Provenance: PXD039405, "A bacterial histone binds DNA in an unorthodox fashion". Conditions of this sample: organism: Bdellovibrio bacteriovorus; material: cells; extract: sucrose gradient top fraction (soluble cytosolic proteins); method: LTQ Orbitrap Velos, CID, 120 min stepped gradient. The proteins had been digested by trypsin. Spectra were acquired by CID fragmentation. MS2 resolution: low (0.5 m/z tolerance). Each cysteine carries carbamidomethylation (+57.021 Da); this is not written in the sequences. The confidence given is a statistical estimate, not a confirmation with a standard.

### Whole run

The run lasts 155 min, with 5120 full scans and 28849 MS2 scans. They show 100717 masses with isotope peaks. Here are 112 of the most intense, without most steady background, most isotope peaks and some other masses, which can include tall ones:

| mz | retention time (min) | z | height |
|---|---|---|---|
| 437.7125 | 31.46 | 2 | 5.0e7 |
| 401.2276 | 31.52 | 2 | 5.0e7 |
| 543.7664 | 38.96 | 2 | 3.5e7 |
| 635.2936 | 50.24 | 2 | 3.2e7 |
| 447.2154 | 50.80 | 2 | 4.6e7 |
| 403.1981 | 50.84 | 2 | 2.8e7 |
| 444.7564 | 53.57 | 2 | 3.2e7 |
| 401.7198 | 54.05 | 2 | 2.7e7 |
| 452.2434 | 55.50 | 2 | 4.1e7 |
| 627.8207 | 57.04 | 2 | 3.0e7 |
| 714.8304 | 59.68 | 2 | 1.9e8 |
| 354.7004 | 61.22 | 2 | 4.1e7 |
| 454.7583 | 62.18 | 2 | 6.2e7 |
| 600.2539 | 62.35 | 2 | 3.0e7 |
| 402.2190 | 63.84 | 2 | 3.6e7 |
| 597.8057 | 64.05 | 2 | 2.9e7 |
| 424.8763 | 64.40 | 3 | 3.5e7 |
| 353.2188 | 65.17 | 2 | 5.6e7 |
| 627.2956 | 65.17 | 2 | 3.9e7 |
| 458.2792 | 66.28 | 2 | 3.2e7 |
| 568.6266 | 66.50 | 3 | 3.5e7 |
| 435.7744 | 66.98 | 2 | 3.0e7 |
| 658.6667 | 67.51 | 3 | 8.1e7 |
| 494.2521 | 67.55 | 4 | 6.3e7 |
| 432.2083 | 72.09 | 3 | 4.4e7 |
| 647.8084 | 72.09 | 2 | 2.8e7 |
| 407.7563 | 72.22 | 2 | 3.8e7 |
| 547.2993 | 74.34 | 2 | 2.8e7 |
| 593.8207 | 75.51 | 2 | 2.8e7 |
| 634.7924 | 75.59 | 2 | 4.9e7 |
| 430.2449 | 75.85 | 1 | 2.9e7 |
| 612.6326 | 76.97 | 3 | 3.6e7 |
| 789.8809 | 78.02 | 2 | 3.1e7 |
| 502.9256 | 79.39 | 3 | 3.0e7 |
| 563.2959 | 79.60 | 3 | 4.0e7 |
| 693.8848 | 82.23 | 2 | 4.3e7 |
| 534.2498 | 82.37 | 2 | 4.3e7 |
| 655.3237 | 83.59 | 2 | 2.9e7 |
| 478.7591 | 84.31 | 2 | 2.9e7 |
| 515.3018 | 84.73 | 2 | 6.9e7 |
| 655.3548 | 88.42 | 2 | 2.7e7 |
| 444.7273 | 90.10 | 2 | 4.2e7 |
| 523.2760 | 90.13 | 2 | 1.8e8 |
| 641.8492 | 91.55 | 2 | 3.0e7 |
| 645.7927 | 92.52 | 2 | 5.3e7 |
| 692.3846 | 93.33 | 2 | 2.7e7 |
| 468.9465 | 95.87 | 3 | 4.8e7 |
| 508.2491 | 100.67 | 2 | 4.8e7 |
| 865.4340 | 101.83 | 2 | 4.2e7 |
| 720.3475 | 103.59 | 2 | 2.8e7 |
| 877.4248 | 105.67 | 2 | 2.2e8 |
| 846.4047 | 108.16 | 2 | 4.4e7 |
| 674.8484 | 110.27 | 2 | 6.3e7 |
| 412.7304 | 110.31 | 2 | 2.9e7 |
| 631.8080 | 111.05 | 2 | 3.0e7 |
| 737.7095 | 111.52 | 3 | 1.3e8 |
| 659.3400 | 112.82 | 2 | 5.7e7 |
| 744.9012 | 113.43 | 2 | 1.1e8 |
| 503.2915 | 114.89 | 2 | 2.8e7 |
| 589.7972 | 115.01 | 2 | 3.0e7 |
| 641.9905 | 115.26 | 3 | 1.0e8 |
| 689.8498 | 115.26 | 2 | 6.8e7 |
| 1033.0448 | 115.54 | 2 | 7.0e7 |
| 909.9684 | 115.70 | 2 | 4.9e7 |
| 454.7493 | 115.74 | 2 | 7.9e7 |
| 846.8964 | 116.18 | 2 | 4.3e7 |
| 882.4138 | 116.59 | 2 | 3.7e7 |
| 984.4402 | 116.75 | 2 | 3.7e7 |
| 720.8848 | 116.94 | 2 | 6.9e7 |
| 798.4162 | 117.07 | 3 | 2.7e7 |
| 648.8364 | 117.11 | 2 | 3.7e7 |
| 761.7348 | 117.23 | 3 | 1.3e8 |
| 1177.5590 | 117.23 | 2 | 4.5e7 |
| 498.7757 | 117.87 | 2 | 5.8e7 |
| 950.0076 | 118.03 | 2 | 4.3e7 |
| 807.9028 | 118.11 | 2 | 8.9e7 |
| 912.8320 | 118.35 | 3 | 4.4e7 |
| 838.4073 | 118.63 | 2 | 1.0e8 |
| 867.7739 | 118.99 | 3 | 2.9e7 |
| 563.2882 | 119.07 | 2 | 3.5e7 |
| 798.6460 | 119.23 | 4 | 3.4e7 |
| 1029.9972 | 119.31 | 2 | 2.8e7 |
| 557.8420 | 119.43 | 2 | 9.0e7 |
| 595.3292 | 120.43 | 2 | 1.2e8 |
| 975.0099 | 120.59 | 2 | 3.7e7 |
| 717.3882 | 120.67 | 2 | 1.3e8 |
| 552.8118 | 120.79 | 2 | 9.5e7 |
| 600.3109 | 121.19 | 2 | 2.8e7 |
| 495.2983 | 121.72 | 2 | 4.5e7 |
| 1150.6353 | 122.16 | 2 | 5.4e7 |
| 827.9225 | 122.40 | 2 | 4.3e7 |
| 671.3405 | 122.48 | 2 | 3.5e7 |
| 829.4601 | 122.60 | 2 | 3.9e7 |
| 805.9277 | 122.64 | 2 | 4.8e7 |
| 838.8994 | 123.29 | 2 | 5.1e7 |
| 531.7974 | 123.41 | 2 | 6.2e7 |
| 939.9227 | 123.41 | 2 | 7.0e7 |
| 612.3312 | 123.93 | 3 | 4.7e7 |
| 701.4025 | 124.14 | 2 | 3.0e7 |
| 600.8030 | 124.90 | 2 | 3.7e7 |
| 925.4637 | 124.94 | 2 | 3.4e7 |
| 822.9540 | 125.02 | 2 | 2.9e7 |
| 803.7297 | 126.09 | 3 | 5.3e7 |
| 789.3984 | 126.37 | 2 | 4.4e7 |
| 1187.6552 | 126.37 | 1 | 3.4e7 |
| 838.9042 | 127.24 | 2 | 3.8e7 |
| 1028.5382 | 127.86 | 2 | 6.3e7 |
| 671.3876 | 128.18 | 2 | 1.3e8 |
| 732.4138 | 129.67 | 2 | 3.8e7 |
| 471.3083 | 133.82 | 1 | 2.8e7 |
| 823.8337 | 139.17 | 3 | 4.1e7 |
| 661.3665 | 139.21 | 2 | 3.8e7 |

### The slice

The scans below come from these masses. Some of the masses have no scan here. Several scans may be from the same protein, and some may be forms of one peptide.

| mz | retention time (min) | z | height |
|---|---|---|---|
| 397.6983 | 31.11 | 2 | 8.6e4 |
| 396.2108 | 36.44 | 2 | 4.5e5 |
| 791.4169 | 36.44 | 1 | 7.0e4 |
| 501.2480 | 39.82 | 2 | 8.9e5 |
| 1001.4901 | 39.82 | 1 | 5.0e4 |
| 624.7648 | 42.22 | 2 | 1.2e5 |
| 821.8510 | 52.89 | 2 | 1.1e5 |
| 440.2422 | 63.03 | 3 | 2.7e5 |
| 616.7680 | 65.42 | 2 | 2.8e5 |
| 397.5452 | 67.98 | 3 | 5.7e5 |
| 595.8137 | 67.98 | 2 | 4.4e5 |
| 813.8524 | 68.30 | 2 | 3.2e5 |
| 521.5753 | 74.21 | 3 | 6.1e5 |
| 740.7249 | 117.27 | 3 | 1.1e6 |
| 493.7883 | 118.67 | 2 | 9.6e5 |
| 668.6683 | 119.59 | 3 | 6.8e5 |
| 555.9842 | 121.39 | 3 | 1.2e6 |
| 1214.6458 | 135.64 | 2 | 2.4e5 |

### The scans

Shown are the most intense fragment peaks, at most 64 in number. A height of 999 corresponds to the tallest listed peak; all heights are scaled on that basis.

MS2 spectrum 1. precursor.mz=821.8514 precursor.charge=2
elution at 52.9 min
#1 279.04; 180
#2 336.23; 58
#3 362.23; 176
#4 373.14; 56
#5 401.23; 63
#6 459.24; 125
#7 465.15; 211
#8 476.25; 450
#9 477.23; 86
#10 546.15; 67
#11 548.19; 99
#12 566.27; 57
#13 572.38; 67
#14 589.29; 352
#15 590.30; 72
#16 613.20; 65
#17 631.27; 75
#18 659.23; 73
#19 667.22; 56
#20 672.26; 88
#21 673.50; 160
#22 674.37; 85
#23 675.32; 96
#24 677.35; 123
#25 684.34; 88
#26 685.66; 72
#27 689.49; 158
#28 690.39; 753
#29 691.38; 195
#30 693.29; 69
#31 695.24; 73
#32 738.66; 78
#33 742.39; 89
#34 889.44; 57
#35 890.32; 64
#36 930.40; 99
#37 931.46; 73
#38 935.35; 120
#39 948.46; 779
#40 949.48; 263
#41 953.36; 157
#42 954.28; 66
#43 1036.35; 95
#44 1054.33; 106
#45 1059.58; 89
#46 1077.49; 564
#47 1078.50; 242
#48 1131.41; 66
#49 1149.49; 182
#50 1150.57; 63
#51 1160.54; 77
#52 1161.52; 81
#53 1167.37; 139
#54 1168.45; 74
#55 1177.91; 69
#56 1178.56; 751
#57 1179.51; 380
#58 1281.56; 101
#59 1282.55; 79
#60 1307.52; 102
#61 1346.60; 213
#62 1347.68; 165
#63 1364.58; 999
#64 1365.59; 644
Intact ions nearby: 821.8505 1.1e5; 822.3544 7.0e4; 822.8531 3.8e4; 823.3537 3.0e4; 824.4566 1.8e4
What it could be:
1. MM(+15.99)GETEEETLNSQK 70%
2. M(+15.99)MGETEEETLNSQK 25%
The doubt is over which residue is modified.
Protein: Chaperone protein HtpG (htpG, P61184)
Peak assignments (first sequence): y12 (1364.58); y8 (948.46); y6 (690.39); y10 (1178.56); y12 iso1 (1365.59); y9 (1077.49); y4 (476.25); y10 iso1 (1179.51); y5 (589.29); y8 iso1 (949.48); y9 iso1 (1078.50); y12-H2O (1346.60); b4 (465.15); y6 iso1 (691.38); b10-H2O (1149.49); b2 (279.04); y3 (362.23); y12-H2O iso1 (1347.68); b8 (953.36); b10 (1167.37); y4-NH3 (459.24); b6-H2O (677.35); b8-H2O (935.35); b9 (1054.33); y11 (1307.52); b11 (1281.56); b5-H2O (548.19); y8-H2O (930.40); b9-H2O (1036.35); y9-H2O (1059.58); y4 iso1 (477.23); y10-NH3 (1161.52); b11 iso1 (1282.55); y10-H2O (1160.54); b10 iso1 (1168.45); b6 (695.24); y5 iso1 (590.30); y5-NH3 (572.38); b8 iso1 (954.28); b10-H2O iso1 (1150.57); y7-H2O++ (401.23); b3 (336.23); b5 (566.27); a6 (667.22)

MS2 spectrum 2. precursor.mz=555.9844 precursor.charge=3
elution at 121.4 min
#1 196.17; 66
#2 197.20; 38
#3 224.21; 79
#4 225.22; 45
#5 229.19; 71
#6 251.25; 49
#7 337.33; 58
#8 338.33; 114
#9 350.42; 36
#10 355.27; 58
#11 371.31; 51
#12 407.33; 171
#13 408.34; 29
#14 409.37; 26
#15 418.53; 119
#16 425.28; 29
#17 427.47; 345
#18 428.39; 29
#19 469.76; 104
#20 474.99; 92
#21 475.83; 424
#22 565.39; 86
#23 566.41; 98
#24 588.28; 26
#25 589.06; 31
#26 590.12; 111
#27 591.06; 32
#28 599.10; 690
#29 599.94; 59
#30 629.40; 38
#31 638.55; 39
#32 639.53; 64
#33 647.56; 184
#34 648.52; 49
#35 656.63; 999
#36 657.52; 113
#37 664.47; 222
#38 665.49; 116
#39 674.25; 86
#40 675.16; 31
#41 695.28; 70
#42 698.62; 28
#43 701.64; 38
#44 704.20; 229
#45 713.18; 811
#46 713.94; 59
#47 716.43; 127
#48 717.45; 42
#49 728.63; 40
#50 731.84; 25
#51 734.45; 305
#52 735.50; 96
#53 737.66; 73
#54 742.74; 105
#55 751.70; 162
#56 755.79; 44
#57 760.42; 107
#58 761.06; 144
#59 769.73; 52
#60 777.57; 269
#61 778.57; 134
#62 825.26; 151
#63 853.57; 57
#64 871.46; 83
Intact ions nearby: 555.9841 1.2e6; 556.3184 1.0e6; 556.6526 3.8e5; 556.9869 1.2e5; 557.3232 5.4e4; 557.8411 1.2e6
What it could be:
1. QLLDIVIHSLYSHK 99%
Protein: Chaperone protein HtpG (htpG, P61184)
Peak assignments: y11++ (656.63); y12++ (713.18); y10++ (599.10); y12+++ (475.83); y6 (734.45); b7-H2O (777.57); b6-H2O (664.47); y5 or y11-H2O++ (647.56); b13-H2O++ (751.70); b7-H2O iso1 (778.57); y6-H2O (716.43); b6-H2O iso1 (665.49); b13++ or y13-H2O++ (760.42); b5-NH3 (566.41); y6 iso1 (735.50); b5-H2O (565.39); y7 (871.46); b2-H2O (224.21); b3 (355.27); y3 (371.31); y5-H2O (629.40)

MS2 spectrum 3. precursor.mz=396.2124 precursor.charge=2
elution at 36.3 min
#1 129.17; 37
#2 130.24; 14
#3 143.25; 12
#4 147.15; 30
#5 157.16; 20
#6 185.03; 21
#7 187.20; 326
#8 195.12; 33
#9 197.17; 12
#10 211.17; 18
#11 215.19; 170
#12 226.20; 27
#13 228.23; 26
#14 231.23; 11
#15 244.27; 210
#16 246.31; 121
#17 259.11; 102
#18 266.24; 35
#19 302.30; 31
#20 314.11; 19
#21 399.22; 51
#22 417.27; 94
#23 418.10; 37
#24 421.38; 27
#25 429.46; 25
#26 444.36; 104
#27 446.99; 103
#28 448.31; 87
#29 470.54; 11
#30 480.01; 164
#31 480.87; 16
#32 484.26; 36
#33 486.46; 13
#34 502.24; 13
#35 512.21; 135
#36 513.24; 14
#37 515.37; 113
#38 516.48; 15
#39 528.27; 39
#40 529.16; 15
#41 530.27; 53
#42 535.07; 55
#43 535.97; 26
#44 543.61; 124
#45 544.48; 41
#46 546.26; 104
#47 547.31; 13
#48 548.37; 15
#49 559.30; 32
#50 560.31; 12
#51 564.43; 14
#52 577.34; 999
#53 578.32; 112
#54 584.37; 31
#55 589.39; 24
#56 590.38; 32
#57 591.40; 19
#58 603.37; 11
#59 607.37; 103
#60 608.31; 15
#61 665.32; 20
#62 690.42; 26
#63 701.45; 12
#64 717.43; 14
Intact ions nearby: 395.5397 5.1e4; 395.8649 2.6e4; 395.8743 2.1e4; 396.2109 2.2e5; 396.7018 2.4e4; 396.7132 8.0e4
What it could be:
1. TLESDVK 98%
Protein: Chaperone protein HtpG (htpG, P61184)
Peak assignments: y5 (577.34); a2 (187.20); b2 (215.19); y2 (246.31); y5 iso1 (578.32); b5 (546.26); y4 (448.31); b5-H2O (528.27); y1-H2O (129.17); y5-H2O (559.30); y1 (147.15); y2-H2O (228.23); y6 (690.42); b5-H2O iso1 (529.16); b5 iso1 (547.31)

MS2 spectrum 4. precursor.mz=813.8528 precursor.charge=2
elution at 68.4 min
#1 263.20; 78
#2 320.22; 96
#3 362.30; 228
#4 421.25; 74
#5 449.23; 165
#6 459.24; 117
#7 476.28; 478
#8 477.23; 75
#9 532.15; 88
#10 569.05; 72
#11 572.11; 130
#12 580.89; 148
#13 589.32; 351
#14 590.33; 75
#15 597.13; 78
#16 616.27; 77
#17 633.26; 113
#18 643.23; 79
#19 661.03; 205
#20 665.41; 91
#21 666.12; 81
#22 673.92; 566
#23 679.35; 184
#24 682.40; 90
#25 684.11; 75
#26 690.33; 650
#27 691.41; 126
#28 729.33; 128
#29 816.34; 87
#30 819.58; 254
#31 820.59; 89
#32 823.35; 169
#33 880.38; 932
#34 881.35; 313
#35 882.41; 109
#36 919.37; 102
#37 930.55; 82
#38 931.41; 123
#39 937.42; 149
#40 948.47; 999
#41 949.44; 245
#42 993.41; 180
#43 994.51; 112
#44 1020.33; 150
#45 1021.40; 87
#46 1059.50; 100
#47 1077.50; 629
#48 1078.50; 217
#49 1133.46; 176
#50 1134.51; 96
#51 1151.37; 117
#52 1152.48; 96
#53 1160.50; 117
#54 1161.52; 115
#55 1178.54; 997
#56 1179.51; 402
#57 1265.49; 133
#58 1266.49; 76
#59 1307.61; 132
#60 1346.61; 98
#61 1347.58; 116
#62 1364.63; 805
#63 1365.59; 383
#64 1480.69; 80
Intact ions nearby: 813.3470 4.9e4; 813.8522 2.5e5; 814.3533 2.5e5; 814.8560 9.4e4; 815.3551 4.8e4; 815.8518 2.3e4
What it could be:
1. MMGETEEETLNSQK 99%
Protein: Chaperone protein HtpG (htpG, P61184)
Peak assignments: y8 (948.47); y10 (1178.54); y12 (1364.63); y6 (690.33); y9 (1077.50); y12-H2O++ (673.92); y4 (476.28); y10 iso1 (1179.51); y12 iso1 (1365.59); y5 (589.32); y7 (819.58); y8 iso1 (949.44); y3 (362.30); y9 iso1 (1078.50); b6 (679.35); b10-H2O (1133.46); b4 (449.23); b9-H2O (1020.33); b8 (937.42); b11 (1265.49); y11 (1307.61); y6 iso1 (691.41); y8-NH3 (931.41); y4-NH3 (459.24); b10 (1151.37); y12-NH3 (1347.58); b8-H2O (919.37); y9-H2O (1059.50); y12-H2O (1346.61); b3 (320.22); b10-H2O iso1 (1134.51); b10 iso1 (1152.48); y7 iso1 (820.59); b5-H2O (532.15); b9-H2O iso1 (1021.40); y8-H2O (930.55); b13 (1480.69); b2 (263.20); b11 iso1 (1266.49); y5 iso1 (590.33); y4 iso1 (477.23); a4 (421.25)

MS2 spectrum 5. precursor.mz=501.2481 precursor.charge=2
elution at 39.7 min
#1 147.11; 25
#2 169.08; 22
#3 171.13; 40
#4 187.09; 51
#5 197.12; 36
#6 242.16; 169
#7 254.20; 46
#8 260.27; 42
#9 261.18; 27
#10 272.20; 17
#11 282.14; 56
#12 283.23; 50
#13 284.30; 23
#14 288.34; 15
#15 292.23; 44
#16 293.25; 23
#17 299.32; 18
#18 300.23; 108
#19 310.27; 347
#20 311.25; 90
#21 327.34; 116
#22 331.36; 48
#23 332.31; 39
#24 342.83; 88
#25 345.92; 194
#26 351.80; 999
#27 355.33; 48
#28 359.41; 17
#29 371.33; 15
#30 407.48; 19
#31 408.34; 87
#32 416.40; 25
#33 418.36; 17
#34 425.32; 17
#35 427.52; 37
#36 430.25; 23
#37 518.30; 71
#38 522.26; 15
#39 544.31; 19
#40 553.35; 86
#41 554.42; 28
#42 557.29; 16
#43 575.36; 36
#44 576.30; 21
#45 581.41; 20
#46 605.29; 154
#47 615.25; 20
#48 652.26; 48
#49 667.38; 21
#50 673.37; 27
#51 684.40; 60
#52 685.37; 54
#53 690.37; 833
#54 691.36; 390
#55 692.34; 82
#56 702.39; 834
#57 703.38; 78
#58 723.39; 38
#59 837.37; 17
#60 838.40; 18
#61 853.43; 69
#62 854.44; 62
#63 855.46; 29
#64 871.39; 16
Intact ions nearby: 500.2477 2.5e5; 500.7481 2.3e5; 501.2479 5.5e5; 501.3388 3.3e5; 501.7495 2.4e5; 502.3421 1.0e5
What it could be:
1. EGLPSDAANK 99%
Protein: Chaperone protein HtpG (htpG, P61184)
Peak assignments: y7++ (351.80); y7 (702.39); y6 (605.29); b3 (300.23); y7-H2O++ (342.83); y8++ (408.34); y7 iso1 (703.38); y5 (518.30); y7-H2O (684.40); b3-H2O (282.14); b2 (187.09); b7-H2O (652.26); b8-H2O (723.39); y2 (261.18); y1 (147.11); b2-H2O (169.08)

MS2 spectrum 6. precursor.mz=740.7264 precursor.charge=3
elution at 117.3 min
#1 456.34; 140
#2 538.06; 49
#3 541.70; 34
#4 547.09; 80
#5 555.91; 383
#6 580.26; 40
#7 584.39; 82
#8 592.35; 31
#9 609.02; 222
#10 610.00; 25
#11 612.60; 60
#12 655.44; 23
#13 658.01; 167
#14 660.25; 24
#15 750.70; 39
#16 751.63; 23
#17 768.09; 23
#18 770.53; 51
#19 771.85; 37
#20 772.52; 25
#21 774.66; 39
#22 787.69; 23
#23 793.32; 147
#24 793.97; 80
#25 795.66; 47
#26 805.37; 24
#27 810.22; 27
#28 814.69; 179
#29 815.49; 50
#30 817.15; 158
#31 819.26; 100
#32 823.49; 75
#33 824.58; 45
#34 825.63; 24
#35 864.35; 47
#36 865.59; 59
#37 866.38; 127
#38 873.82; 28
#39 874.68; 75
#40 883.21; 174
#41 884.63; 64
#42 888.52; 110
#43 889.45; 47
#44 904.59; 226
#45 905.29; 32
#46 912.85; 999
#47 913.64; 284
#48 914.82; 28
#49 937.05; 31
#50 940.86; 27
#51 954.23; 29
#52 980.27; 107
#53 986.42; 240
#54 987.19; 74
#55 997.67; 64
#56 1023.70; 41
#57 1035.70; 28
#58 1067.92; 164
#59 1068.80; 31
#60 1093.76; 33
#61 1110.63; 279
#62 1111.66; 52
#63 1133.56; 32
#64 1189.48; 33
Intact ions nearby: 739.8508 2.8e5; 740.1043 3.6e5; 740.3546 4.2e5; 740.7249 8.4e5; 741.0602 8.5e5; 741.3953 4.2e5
What it could be:
1. FNSLTHPSLLPENWQPAIR 90%
Protein: Chaperone protein HtpG (htpG, P61184)
Peak assignments: y9++ or b10++ (555.91); y9 or b10 (1110.63); b15++ (883.21); y4 (456.34); b8-H2O or y7-H2O (866.38); y17++ (980.27); b14++ (819.26); y5 (584.39); b9 (997.67); y6 (770.53); b18++ (1023.70)

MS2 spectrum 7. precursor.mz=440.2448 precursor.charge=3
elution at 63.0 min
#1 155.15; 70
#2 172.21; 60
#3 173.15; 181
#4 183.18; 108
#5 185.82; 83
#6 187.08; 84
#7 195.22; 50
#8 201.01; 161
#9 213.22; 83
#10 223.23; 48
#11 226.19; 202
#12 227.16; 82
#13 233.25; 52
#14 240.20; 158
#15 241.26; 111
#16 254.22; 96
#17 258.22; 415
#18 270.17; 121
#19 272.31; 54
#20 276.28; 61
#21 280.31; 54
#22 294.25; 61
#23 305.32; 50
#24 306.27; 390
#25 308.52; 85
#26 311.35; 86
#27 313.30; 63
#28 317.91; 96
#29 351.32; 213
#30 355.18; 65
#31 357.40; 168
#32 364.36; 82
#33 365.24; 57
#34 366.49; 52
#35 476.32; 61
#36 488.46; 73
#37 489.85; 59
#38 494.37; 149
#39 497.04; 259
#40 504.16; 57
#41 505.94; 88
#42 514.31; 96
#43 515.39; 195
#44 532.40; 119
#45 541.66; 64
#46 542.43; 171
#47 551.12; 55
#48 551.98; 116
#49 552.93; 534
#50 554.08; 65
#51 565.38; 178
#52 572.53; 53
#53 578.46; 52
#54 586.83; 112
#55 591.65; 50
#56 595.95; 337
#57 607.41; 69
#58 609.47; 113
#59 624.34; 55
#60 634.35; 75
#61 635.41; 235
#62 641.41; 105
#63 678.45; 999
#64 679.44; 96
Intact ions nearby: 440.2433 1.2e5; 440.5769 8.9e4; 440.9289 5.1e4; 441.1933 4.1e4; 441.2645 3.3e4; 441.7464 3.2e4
What it could be:
1. KYSDFIAHPIK 99%
Protein: Chaperone protein HtpG (htpG, P61184)
Peak assignments: y6 (678.45); y10++ (595.95); a3 (351.32); y5 (565.38); y3 (357.40); y4 (494.37); b10++ or y10-H2O++ (586.83); b5 (641.41); y9++ (514.31); y6 iso1 (679.44); b5-NH3 (624.34)

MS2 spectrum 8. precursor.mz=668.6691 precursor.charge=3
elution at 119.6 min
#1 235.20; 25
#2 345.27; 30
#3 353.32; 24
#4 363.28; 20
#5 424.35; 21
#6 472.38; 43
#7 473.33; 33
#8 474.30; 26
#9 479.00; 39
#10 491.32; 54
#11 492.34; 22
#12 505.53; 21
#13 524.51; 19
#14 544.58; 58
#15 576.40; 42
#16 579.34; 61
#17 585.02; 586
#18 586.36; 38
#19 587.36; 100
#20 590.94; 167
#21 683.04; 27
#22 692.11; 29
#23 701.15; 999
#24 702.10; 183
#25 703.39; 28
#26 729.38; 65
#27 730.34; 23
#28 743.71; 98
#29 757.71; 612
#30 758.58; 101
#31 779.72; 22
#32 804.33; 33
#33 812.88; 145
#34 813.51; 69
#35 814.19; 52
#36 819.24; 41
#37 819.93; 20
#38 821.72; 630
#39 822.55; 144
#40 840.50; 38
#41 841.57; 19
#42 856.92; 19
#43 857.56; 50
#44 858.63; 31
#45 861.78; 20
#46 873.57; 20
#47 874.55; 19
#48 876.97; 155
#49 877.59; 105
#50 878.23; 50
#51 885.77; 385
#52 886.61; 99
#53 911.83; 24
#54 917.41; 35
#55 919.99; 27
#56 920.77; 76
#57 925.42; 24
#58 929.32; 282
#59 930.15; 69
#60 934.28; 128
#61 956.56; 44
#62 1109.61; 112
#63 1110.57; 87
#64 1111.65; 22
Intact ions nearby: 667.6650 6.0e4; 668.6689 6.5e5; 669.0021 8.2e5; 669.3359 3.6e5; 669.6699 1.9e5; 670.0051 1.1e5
What it could be:
1. FSQQIAELMVQAADSTKH 99%
Protein: Chaperone protein HtpG (htpG, P61184)
Peak assignments: y13++ (701.15); y15++ (821.72); y14++ (757.71); y16++ (885.77); y17++ (929.32); y16+++ (590.94); y15-NH3++ or y15-H2O++ (812.88); y5 (587.36); y7 (729.38); b4 (491.32); y8 (857.56); y9 (956.56); y4 (472.38); y9++ (479.00); b5-H2O (586.36); b8 (917.41); b7 (804.33); y8 iso1 (858.63); b2 (235.20); y7 iso1 (730.34); b4 iso1 (492.34); b3 (363.28)

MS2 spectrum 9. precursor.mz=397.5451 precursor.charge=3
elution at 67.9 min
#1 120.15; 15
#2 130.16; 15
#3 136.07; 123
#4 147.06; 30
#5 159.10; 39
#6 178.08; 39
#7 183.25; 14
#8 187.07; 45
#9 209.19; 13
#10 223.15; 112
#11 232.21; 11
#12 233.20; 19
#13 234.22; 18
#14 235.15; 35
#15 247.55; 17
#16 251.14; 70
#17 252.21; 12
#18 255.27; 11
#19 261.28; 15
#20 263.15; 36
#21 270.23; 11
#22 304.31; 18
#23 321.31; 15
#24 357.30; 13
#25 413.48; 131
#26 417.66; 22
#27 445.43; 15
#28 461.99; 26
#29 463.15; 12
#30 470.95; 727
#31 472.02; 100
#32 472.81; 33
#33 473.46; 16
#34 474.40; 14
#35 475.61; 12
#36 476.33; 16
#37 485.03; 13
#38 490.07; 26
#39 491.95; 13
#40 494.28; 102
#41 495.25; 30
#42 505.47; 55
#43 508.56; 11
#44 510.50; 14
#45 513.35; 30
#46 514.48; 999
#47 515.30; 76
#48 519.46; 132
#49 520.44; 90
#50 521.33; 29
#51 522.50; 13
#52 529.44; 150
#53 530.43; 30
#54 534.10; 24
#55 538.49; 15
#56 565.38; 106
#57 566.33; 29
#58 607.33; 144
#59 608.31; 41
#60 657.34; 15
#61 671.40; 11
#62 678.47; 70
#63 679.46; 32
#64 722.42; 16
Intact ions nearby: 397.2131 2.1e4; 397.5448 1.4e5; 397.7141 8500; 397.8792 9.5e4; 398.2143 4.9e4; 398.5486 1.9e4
Relative to scan 7, this peptide measures about 128.10 Da lighter. Recurring here: scan 7's y4, y5, y6 and y9++. Shifted by that mass: scan 7's b5 to 513.35 (b4 here).
What it could be:
1. YSDFIAHPIK 99%
Protein: Chaperone protein HtpG (htpG, P61184)
Peak assignments: y9++ (514.48); y8++ (470.95); y7++ (413.48); Imm-Y (136.07); a2 (223.15); y5 (565.38); y4 (494.28); b2 (251.14); y6 (678.47); y6 iso1 (679.46); y1 (147.06); b4 (513.35); y5 iso1 (566.33); b7++ (417.66)

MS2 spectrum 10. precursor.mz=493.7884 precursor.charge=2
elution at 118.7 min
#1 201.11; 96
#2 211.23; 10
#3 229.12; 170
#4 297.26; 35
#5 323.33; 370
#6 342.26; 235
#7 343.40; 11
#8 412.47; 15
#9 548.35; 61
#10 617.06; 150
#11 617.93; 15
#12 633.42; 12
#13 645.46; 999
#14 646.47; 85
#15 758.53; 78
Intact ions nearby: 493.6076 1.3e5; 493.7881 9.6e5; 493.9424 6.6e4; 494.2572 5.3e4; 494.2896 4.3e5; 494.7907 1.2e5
What it could be:
1. DLLPPYLR 90%
Protein: Chaperone protein HtpG (htpG, P61184)
Peak assignments: y5 (645.46); y5++ (323.33); b3 (342.26); b2 (229.12); a2 (201.11); y5 iso1 (646.47); y6 (758.53); y4 (548.35); b2-H2O (211.23)

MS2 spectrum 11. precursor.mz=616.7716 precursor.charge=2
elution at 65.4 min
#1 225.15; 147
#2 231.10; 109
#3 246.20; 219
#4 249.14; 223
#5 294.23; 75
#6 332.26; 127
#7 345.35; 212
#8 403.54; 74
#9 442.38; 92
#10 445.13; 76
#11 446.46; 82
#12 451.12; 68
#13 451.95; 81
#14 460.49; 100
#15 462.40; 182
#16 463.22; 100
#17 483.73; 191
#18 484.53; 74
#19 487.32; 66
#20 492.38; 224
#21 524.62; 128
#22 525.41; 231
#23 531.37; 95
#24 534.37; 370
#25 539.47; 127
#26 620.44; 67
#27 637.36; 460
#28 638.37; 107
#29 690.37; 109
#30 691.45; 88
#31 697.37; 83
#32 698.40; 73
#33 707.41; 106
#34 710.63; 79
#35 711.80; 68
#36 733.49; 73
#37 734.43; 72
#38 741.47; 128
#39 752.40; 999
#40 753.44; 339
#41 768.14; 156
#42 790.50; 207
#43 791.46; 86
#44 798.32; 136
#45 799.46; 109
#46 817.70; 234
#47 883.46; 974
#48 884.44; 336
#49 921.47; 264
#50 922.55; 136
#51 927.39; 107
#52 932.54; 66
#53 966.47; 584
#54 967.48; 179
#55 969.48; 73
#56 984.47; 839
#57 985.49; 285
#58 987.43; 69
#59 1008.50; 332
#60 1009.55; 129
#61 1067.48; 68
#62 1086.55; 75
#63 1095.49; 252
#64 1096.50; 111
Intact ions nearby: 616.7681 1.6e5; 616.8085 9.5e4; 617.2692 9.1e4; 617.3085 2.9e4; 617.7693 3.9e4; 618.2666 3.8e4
What it could be:
1. M(+15.99)TTMDEYVAR 99%
Protein: Chaperone protein HtpG (htpG, P61184)
Peak assignments: y6 (752.40); y7 (883.46); y8 (984.47); y5 (637.36); y9-H2O++ (534.37); y6 iso1 (753.44); y7 iso1 (884.44); y8 iso1 (985.49); b2 (249.14); y2 (246.20); y3 (345.35); b3-H2O (332.26); b2-H2O (231.10); y5 iso1 (638.37); y7++ (442.38); b8-H2O (969.48); b8 (987.43); y9-H2O (1067.48); y5-NH3 (620.44)

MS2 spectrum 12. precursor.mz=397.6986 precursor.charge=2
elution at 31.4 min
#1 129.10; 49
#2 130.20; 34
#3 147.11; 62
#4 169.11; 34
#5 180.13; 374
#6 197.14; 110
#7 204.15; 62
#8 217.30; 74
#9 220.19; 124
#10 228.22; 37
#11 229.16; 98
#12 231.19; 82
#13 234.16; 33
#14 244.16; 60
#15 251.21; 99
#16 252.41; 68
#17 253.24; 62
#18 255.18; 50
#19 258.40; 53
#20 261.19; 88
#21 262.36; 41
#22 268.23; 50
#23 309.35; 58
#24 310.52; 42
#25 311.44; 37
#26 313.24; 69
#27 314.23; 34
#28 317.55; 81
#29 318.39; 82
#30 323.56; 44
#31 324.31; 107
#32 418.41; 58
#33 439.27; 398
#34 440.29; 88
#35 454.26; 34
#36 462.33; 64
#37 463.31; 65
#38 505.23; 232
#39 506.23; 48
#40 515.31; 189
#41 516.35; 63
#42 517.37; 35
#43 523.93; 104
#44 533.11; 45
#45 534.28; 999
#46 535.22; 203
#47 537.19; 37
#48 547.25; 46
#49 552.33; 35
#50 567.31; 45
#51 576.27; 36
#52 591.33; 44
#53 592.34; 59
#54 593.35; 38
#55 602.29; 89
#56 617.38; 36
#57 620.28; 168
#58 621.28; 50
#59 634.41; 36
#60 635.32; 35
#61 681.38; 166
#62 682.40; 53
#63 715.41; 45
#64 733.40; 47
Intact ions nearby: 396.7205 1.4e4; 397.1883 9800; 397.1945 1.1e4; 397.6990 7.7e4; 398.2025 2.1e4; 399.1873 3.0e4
What it could be:
1. LM(+15.99)AQMGK 85%
Protein: Chaperone protein HtpG (htpG, P61184)
Peak assignments: y5 (534.28); y5 iso1 (535.22); y6 (681.38); b2 (261.19); y4 (463.31); y2 (204.15); y1 (147.11); y6 iso1 (682.40); b5 (591.33)

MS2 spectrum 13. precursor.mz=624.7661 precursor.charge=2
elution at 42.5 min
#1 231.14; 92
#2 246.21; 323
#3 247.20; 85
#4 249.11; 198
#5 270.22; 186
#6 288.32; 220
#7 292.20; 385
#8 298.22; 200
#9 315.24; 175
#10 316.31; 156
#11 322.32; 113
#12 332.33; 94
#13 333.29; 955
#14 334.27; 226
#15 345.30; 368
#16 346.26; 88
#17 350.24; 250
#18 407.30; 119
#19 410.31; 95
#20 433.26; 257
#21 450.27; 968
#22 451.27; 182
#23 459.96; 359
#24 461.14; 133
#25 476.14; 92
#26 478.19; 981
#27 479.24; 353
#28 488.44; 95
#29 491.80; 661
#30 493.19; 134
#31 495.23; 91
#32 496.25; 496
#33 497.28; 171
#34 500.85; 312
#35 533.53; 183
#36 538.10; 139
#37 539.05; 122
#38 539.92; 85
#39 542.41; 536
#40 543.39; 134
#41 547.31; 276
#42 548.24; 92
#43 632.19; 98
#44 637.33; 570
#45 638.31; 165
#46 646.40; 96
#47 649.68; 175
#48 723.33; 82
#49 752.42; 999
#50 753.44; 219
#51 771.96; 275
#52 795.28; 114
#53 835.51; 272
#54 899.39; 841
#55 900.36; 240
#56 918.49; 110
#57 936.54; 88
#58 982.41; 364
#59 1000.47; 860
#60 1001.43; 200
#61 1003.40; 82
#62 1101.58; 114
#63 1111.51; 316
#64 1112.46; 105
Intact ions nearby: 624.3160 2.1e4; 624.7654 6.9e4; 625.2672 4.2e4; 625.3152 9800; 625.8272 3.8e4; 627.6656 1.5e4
Relative to scan 11, this peptide measures about 15.99 Da heavier. The peaks in common include that scan's b2, y2, y3, y5 and y6. Moved by the same mass, divided by the ion's charge: that scan's b8 to 1003.40, y7 to 899.39, y7++ to 450.27, y8 to 1000.47.
What it could be:
1. M(+15.99)TTM(+15.99)DEYVAR 99%
Protein: Chaperone protein HtpG (htpG, P61184)
Peak assignments: y6 (752.42); y7++ (450.27); y8 (1000.47); y7 (899.39); y5 (637.33); y3 (345.30); y2 (246.21); y8++ (500.85); b3 (350.24); y7 iso1 (900.36); y6 iso1 (753.44); y8 iso1 (1001.43); b2 (249.11); y5 iso1 (638.31); y9 (1101.58); b2-H2O (231.14); b6-H2O (723.33); b8 (1003.40)

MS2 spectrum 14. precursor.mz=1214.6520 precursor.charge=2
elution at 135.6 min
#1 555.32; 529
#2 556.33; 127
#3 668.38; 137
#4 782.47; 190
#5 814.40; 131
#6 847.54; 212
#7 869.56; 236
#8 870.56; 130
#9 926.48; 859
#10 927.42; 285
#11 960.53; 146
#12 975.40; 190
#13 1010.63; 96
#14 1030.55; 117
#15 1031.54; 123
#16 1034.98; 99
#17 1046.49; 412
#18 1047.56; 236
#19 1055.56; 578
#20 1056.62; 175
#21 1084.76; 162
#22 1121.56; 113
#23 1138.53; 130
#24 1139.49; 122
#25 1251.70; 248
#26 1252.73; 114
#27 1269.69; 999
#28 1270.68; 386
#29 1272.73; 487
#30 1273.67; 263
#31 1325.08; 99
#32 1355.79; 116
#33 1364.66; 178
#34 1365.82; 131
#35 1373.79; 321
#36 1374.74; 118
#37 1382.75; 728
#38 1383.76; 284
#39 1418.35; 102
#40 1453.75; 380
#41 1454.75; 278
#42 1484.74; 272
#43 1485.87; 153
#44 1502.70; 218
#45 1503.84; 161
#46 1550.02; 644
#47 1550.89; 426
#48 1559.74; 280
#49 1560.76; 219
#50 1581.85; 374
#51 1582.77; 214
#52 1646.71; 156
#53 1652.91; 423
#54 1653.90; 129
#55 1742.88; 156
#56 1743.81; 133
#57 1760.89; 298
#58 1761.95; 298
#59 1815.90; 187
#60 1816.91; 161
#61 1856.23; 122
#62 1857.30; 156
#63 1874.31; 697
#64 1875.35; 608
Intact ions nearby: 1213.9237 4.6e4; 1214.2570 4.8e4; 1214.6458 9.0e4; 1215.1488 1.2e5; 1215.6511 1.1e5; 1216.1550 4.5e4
What it could be:
1. WAEILYAQALLTEGSNLPDPVK 90%
Protein: Chaperone protein HtpG (htpG, P61184)
Peak assignments: y12 (1269.69); y9 (926.48); y13 (1382.75); y10 (1055.56); y5 (555.32); b11 (1272.73); y16 (1652.91); b9 (1046.49); y12 iso1 (1270.68); y14 (1453.75); y15 (1581.85); b12 (1373.79); b16 iso1 (1761.95); b16 (1760.89); y9 iso1 (927.42); y13 iso1 (1383.76); b14 (1559.74); y14 iso1 (1454.75); b13-H2O (1484.74); b11 iso1 (1273.67); y12-H2O (1251.70); b9 iso1 (1047.56); y8 (869.56); b14 iso1 (1560.76); b13 (1502.70); y15 iso1 (1582.77); b7 (847.54); y7 (782.47); b8 (975.40); y17 (1815.90); y10 iso1 (1056.62); b13 iso1 (1503.84); y17 iso1 (1816.91); b16-H2O (1742.88); b15 (1646.71); b13-H2O iso1 (1485.87); y6 (668.38); b16-H2O iso1 (1743.81); y11-H2O (1138.53); y8 iso1 (870.56); y16 iso1 (1653.90); y5 iso1 (556.33); b12 iso1 (1374.74); b12-H2O (1355.79); y12-H2O iso1 (1252.73); y21++ (1121.56)

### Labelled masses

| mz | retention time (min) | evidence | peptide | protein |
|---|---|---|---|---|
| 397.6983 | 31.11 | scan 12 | LM(+15.99)AQMGK | htpG |
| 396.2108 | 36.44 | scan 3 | TLESDVK | htpG |
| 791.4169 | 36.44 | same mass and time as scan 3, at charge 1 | TLESDVK | htpG |
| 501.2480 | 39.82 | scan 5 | EGLPSDAANK | htpG |
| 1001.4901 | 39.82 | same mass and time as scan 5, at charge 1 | EGLPSDAANK | htpG |
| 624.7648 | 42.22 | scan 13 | M(+15.99)TTM(+15.99)DEYVAR | htpG |
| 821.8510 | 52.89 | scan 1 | MM(+15.99)GETEEETLNSQK (site uncertain) | htpG |
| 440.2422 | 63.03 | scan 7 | KYSDFIAHPIK | htpG |
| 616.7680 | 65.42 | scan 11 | M(+15.99)TTMDEYVAR | htpG |
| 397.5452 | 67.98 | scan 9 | YSDFIAHPIK | htpG |
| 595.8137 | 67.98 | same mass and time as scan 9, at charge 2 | YSDFIAHPIK | htpG |
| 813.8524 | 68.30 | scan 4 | MMGETEEETLNSQK | htpG |
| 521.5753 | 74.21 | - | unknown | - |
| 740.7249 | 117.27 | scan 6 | FNSLTHPSLLPENWQPAIR | htpG |
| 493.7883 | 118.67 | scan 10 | DLLPPYLR | htpG |
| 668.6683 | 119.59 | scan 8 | FSQQIAELMVQAADSTKH | htpG |
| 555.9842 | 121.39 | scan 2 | QLLDIVIHSLYSHK | htpG |
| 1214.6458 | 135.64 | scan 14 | WAEILYAQALLTEGSNLPDPVK | htpG |

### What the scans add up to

- Scans 1, 2, 3, 4, 5, 6, 7, 8, 9, 10, 11, 12, 13 and 14: 12 peptides of Chaperone protein HtpG (htpG, P61184). These scans cover residues 14-27, 47-65, 201-225, 306-313, 378-387, 404-413, 511-517, 546-552 and 586-625 of its 625 residues.